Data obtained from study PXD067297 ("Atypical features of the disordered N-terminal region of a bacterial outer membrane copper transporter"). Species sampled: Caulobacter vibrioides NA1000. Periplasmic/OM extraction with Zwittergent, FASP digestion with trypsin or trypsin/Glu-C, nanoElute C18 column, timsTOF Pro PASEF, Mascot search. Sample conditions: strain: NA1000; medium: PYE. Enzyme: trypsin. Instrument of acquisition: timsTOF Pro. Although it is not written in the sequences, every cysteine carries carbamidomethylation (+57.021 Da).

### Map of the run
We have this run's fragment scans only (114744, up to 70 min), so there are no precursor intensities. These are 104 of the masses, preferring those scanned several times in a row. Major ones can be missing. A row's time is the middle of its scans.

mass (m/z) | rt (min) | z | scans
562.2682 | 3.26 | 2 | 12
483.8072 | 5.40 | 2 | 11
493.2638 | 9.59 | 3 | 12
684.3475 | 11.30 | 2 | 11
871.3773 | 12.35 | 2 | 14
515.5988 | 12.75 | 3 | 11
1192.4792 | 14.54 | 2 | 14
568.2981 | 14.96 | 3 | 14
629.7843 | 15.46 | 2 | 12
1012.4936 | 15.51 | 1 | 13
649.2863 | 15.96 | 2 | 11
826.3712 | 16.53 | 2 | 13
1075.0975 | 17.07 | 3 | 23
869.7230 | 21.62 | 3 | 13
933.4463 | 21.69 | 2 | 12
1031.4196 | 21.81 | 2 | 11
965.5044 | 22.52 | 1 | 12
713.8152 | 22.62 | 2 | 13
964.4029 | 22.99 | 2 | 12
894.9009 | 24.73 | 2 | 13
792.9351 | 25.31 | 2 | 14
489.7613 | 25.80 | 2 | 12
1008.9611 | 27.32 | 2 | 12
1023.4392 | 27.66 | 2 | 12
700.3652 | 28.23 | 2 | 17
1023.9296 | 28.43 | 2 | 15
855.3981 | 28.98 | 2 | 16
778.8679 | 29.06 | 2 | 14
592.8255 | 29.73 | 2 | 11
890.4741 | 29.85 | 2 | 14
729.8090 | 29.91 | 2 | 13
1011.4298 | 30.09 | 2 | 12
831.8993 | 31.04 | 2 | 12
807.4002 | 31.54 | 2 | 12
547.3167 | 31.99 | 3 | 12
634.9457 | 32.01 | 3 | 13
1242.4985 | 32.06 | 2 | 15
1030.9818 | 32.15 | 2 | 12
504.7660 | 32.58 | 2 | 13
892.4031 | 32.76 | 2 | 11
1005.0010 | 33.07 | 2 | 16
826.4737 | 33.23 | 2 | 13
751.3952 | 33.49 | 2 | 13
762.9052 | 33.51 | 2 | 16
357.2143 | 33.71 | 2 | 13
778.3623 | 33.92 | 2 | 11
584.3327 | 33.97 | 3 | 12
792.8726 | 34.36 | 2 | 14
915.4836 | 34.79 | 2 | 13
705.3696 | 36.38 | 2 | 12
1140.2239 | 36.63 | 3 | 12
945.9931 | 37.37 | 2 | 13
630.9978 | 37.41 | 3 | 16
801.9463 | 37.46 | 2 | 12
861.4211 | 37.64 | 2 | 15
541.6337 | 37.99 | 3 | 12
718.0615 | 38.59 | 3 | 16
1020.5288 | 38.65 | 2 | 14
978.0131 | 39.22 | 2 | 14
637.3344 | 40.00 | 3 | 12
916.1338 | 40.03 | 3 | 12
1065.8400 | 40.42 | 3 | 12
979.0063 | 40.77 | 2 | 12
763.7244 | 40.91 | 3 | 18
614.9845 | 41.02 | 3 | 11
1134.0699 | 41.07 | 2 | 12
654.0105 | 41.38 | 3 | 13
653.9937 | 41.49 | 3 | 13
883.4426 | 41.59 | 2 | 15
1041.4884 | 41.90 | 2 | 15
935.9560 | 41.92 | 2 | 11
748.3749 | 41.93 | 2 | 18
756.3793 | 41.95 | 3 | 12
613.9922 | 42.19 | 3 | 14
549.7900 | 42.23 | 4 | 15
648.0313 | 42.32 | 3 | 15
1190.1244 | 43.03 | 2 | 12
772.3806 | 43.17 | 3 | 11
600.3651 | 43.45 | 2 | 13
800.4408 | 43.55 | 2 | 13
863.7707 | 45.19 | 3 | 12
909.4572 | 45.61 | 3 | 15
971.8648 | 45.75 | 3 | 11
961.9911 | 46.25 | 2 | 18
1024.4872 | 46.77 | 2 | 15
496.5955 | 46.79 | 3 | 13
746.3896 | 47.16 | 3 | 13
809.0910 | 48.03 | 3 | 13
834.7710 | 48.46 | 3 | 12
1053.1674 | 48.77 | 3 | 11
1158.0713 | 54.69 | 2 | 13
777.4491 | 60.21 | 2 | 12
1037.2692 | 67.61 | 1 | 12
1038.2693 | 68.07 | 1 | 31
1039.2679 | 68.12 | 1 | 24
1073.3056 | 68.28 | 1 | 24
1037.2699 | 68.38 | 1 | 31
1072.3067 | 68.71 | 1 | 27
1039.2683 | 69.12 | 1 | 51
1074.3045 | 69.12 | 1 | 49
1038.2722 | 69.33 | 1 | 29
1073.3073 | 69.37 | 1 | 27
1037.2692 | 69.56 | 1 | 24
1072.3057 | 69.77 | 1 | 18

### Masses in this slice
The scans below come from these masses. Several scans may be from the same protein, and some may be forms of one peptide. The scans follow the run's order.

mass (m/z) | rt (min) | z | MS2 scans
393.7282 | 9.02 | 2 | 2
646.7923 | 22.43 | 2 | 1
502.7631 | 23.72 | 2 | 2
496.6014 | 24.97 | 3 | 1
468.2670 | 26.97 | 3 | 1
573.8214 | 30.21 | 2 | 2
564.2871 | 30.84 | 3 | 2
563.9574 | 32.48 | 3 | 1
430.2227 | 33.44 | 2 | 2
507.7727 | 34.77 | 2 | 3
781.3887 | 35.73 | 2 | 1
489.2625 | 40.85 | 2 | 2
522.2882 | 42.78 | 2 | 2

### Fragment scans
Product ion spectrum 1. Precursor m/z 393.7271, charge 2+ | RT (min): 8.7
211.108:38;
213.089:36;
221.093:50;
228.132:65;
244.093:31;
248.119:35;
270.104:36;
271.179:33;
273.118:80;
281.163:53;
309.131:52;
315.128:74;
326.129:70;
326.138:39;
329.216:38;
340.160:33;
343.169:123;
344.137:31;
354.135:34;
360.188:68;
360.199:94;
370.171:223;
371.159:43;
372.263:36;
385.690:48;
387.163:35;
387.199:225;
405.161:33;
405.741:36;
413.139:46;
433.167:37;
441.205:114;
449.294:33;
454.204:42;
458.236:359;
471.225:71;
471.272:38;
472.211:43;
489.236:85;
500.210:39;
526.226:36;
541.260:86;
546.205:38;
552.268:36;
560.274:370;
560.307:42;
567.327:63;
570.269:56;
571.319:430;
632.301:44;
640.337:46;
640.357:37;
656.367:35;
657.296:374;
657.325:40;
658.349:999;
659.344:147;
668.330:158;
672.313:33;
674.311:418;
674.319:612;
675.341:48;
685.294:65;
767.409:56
Matched peaks: {"273.118": "y2-NH3", "329.216": "b3", "370.171": "y3-NH3", "387.199": "y3", "441.205": "y4-NH3", "458.236": "y4", "571.319": "y5", "640.337": "y6-H2O", "658.349": "y6"}
Top candidate: KSLAPDR [0.95]

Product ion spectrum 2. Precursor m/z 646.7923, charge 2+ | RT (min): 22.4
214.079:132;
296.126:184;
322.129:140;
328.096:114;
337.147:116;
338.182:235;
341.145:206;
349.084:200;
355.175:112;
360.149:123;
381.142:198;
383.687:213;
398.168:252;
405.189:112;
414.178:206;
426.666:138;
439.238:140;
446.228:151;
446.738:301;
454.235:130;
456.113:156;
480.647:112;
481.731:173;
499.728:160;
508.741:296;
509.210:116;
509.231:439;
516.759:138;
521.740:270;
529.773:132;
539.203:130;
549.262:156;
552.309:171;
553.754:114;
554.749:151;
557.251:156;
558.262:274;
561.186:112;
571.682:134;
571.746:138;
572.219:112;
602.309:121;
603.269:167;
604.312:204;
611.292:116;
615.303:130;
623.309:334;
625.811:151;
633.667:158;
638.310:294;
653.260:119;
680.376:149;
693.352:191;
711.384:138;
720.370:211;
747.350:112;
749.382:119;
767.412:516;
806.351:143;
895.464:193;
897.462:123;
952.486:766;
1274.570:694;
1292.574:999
Matched peaks: none
Top candidate: unidentified

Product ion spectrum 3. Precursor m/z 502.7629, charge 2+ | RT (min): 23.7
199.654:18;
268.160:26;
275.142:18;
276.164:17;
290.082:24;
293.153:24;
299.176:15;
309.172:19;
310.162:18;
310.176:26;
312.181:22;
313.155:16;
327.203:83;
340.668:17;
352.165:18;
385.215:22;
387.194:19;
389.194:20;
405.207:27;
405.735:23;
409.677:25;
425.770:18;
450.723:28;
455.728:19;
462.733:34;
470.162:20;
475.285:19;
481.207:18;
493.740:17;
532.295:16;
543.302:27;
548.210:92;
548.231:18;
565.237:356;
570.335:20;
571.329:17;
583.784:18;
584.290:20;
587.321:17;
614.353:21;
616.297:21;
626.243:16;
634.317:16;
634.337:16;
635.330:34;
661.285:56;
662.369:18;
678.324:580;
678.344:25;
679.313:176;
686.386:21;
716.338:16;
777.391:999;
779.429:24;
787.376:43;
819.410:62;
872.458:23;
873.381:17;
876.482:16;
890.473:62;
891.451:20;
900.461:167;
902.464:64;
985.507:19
Matched peaks: {"276.164": "y2", "290.082": "int(CE)", "310.176": "b3-NH3", "327.203": "b3", "387.194": "y3-H2O", "389.194": "y6 2+", "405.207": "y3", "548.210": "y4-NH3", "565.237": "y4", "661.285": "y5-NH3", "678.324": "y5", "777.391": "y6", "872.458": "y7-H2O", "890.473": "y7"}
Top candidate: NLVICETR [0.99]

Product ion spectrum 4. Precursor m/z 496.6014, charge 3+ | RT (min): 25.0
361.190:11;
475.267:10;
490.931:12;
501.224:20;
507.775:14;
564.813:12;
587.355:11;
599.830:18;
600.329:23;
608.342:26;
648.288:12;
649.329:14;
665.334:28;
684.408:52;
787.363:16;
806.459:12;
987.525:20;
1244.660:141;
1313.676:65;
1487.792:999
Matched peaks: {"361.190": "y3", "490.931": "precursor-NH3 3+", "501.224": "b4", "507.775": "b8 2+", "587.355": "y5", "599.830": "b10 2+", "600.329": "b10 2+ M+1", "648.288": "b5", "684.408": "y6", "787.363": "b6-NH3", "1244.660": "y10", "1313.676": "b11", "1487.792": "precursor"}
Top candidate: SRPCFRPILADR [0.99]

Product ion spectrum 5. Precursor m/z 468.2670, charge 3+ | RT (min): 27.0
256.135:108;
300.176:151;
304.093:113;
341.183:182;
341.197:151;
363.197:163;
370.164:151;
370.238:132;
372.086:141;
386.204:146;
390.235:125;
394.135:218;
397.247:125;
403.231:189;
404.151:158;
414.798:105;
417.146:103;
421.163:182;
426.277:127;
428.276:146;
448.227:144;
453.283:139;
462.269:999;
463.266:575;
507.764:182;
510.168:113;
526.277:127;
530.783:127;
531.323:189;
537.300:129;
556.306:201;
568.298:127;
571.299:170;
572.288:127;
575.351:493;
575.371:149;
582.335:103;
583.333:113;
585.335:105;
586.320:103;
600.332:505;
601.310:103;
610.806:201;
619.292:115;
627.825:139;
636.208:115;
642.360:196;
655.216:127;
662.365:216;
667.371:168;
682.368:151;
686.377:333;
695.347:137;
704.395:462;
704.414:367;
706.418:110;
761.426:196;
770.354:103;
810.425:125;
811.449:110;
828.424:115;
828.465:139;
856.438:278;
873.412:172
Matched peaks: {"341.197": "b7-H2O 2+", "363.197": "y3", "370.238": "b4", "462.269": "y4", "575.351": "y5", "582.335": "b6-H2O", "600.332": "b6", "682.368": "b7-NH3", "686.377": "y6-H2O", "704.395": "y6", "810.425": "b8-H2O"}
Top candidate: AGKLETVEIVTSR [0.99]

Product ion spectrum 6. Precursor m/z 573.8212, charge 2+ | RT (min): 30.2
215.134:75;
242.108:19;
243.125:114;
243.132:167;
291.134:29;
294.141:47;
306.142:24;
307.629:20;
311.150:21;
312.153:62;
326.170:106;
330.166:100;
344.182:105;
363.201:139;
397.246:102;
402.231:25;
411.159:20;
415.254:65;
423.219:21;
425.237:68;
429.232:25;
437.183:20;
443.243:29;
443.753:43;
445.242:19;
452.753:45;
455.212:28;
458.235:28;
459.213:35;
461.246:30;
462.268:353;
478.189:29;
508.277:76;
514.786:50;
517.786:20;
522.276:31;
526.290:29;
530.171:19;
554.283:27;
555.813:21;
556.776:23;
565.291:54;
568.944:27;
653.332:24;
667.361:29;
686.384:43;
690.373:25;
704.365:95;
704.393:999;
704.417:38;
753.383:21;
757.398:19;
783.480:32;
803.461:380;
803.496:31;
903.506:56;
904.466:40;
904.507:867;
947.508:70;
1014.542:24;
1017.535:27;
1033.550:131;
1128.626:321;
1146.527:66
Compared with scan 5, this peptide measures about 256.15 Da lighter. Recurring here: scan 5's y3, y4 and y6. Shifted by that mass: that scan's b6 to 344.182 (b3 here).
Matched peaks: {"243.132": "b2", "312.153": "int(ETV-H2O)", "326.170": "b3-H2O", "330.166": "int(ETV)", "344.182": "b3", "363.201": "y3", "402.231": "y7 2+", "415.254": "a4", "425.237": "b4-H2O", "443.243": "b4", "443.753": "y8-H2O 2+", "445.242": "y4-NH3", "452.753": "y8 2+", "462.268": "y4", "508.277": "y9-H2O 2+", "554.283": "b5-H2O", "667.361": "b6-H2O", "686.384": "y6-H2O", "704.393": "y6", "803.461": "y7", "904.507": "y8", "1033.550": "y9"}
Top candidate: LETVEIVTSR [0.99]

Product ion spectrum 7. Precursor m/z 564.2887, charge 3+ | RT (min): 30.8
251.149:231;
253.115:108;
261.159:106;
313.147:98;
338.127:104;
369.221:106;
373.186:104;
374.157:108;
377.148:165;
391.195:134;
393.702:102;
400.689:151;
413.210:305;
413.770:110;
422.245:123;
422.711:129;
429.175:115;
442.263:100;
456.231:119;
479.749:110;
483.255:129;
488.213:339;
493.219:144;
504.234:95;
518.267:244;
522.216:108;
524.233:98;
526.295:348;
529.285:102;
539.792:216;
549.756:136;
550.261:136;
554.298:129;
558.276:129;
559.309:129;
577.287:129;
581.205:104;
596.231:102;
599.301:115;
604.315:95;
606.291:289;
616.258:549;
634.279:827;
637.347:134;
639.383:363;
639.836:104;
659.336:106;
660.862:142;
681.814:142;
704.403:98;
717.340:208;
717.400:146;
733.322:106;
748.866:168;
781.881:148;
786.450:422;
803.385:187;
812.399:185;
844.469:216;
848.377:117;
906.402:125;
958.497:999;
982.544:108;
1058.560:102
Matched peaks: {"373.186": "b3-H2O", "391.195": "b3", "413.210": "y3", "422.245": "y7 2+", "479.749": "y8 2+", "488.213": "b4-NH3", "526.295": "y4", "529.285": "y9 2+", "558.276": "precursor-H2O 3+", "634.279": "b5", "639.383": "y5", "781.881": "y13 2+", "786.450": "y6", "848.377": "b7", "958.497": "y8"}
Top candidate: KFDNEVN[Deamidated]GFLLHEK [0.99]

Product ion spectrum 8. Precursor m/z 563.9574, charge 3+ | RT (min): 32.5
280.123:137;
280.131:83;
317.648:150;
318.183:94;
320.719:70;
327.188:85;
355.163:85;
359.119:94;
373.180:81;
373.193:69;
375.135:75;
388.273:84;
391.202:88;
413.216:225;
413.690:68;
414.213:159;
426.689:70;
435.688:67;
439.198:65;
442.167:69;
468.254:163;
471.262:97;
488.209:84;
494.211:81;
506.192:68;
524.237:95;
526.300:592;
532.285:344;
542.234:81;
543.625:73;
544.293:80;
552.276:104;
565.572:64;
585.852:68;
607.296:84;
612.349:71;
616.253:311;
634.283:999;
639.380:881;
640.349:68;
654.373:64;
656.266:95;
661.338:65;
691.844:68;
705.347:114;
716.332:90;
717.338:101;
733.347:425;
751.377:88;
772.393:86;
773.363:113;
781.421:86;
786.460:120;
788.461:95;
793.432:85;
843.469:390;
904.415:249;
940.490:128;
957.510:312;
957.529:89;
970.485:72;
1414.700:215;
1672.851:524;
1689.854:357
Against scan 7, this peptide measures about 0.99 Da lighter. Recurring here: scan 7's b3, b5, y3, y4, y5 and y6. Moved by the same mass: that scan's y8 to 957.510.
Matched peaks: {"317.648": "b5 2+", "318.183": "int(GFL)", "359.119": "int(DNE)", "373.193": "b3-H2O", "391.202": "b3", "413.216": "y3", "488.209": "b4-NH3", "526.300": "y4", "634.283": "b5", "639.380": "y5", "716.332": "b6-NH3", "733.347": "b6", "772.393": "b13 2+", "786.460": "y6", "843.469": "y7", "904.415": "b8", "940.490": "y8-NH3", "957.510": "y8", "1414.700": "b12", "1689.854": "precursor"}
Top candidate: KFDNEVNGFLLHEK [0.99]

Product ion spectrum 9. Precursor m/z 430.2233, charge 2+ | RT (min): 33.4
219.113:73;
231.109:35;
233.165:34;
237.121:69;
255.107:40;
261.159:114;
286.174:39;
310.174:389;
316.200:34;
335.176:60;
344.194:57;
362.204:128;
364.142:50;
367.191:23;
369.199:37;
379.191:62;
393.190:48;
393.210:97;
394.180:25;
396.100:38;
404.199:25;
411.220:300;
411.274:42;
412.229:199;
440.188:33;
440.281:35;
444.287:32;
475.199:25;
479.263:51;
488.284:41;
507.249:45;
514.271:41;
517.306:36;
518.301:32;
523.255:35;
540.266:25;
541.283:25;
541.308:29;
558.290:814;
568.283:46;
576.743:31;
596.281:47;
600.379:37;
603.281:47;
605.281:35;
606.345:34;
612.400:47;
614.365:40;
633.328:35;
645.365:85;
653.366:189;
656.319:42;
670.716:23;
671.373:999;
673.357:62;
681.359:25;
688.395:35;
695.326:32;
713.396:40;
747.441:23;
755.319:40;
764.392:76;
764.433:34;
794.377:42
Matched peaks: {"233.165": "int(LF-CO)", "261.159": "int(LF)", "310.174": "y2", "393.210": "y3-H2O", "411.220": "y3", "558.290": "y4", "653.366": "y5-H2O", "671.373": "y5", "695.326": "b6-H2O"}
Top candidate: GMLFTYK [0.98]

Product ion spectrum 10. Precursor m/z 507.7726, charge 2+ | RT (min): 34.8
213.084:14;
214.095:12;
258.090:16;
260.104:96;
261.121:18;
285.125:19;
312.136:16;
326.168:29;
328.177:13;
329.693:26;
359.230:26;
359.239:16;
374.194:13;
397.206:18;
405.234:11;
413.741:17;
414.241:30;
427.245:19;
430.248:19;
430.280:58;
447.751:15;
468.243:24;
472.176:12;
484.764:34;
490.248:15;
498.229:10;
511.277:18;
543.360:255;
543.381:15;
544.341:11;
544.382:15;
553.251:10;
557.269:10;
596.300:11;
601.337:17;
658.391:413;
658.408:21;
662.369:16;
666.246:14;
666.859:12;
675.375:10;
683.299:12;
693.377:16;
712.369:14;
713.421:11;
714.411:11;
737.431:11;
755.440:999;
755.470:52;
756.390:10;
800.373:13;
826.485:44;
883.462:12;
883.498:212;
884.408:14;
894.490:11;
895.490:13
Matched peaks: {"260.104": "b3", "326.168": "int(PDL)", "329.693": "y6 2+", "359.239": "y3", "397.206": "int(APDL)", "405.234": "y8-NH3 2+", "413.741": "y8 2+", "430.280": "y4", "468.243": "int(PDLAA)", "543.360": "y5", "658.391": "y6", "737.431": "y7-H2O", "755.440": "y7", "826.485": "y8", "883.498": "y9"}
Top candidate: MGAPDLAALR [0.99]

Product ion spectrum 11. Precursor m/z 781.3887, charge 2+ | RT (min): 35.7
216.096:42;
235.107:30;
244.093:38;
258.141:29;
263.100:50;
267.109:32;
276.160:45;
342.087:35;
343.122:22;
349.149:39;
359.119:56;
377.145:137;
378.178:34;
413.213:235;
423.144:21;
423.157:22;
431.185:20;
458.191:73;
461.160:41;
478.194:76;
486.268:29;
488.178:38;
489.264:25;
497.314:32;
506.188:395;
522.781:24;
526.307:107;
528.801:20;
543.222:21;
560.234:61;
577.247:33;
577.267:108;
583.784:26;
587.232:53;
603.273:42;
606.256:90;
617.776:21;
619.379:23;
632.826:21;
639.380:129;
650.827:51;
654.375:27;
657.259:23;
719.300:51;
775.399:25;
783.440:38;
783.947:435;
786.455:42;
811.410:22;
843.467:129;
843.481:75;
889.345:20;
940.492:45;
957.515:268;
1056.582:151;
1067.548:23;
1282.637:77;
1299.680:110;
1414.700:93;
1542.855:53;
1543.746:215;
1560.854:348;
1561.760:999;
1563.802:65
Compared with scan 8, this peptide measures about 128.09 Da lighter. The peaks in common include that scan's y3, y4, y5, y6, y7 and y8. Moved by the same mass: that scan's b5 to 506.188 (b4 here).
Matched peaks: {"235.107": "a2", "258.141": "y2-H2O", "263.100": "b2", "276.160": "y2", "349.149": "a3", "359.119": "int(DNE)", "377.145": "b3", "413.213": "y3", "458.191": "int(DNEV)", "478.194": "a4", "488.178": "b4-H2O", "506.188": "b4", "526.307": "y4", "528.801": "y9 2+", "639.380": "y5", "719.300": "b6", "786.455": "y6", "843.467": "y7", "940.492": "y8-NH3", "957.515": "y8", "1056.582": "y9", "1282.637": "y11-NH3", "1299.680": "y11", "1414.700": "y12", "1561.760": "precursor"}
Top candidate: FDNEVNGFLLHEK [0.99]

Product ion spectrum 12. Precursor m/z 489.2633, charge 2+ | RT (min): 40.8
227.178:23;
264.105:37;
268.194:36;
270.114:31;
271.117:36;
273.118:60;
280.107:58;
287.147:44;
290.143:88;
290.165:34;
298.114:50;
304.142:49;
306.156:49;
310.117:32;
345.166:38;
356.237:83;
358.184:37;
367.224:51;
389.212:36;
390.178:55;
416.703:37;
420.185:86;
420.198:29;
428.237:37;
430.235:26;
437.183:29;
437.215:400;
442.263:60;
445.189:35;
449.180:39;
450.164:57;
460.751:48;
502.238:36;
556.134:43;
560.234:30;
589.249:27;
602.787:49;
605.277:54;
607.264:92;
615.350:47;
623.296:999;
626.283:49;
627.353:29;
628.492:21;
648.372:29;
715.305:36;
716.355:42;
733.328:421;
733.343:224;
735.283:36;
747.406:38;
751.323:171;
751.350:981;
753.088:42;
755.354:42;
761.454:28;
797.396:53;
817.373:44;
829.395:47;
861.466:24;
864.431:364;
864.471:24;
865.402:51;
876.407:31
Matched peaks: {"227.178": "b2", "273.118": "y2-NH3", "290.143": "y2", "420.185": "y3-NH3", "437.215": "y3", "449.180": "int(WFD)", "605.277": "y4-H2O", "623.296": "y4", "733.343": "y5-H2O", "751.350": "y5", "864.431": "y6"}
Top candidate: LLQWFDR [0.99]

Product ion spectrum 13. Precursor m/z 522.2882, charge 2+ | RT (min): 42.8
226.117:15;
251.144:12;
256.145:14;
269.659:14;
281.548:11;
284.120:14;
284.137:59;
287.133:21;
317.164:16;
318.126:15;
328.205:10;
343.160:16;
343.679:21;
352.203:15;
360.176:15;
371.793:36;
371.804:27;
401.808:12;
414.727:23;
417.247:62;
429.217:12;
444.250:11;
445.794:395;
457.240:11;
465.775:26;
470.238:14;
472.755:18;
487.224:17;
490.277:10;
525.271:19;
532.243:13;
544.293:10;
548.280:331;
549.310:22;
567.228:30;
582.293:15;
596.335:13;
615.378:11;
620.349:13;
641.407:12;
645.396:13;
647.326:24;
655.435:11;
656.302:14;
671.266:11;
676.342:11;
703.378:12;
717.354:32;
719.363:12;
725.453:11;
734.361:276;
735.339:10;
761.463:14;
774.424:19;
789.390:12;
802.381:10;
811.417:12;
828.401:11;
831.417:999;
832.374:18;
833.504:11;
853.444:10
Matched peaks: {"256.145": "int(PW-CO)", "284.137": "int(PW)", "287.133": "y2-NH3", "318.126": "int(WM)", "417.247": "y3", "472.755": "y7 2+", "548.280": "y4", "734.361": "y5", "831.417": "y6"}
Top candidate: VLPWMIER [0.99]

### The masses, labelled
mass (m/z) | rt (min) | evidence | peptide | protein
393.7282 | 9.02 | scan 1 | KSLAPDR | DUF192 domain-containing protein (A0A0H3C7Z0)
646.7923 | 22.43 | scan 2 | no label | -
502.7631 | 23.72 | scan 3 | NLVICETR | fzlA
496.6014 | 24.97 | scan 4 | SRPCFRPILADR | fzlA
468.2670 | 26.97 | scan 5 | AGKLETVEIVTSR | DUF192 domain-containing protein (A0A0H3C7Z0)
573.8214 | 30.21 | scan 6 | LETVEIVTSR | DUF192 domain-containing protein (A0A0H3C7Z0)
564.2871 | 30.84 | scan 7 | KFDNEVN[Deamidated]GFLLHEK | fzlA
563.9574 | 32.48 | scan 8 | KFDNEVNGFLLHEK | fzlA
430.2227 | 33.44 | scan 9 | GMLFTYK | DUF192 domain-containing protein (A0A0H3C7Z0)
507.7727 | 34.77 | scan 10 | MGAPDLAALR | fzlA
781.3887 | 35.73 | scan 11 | FDNEVNGFLLHEK | fzlA
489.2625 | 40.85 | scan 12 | LLQWFDR | fzlA
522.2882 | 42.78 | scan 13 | VLPWMIER | Thioesterase (A0A0H3CAX7)

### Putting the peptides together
- Scans 1, 5, 6 and 9: 4 peptides of DUF192 domain-containing protein (CCNA_01452, A0A0H3C7Z0). These scans cover residues 58-70 and 94-107 of its 184 residues.
- Scans 3, 4, 7, 8, 10, 11 and 12: 6 peptides of FtsZ-localized protein A (fzlA, A0A0H3CDY2). These scans cover residues 64-71, 100-120, 128-137 and 202-213 of its 228 residues.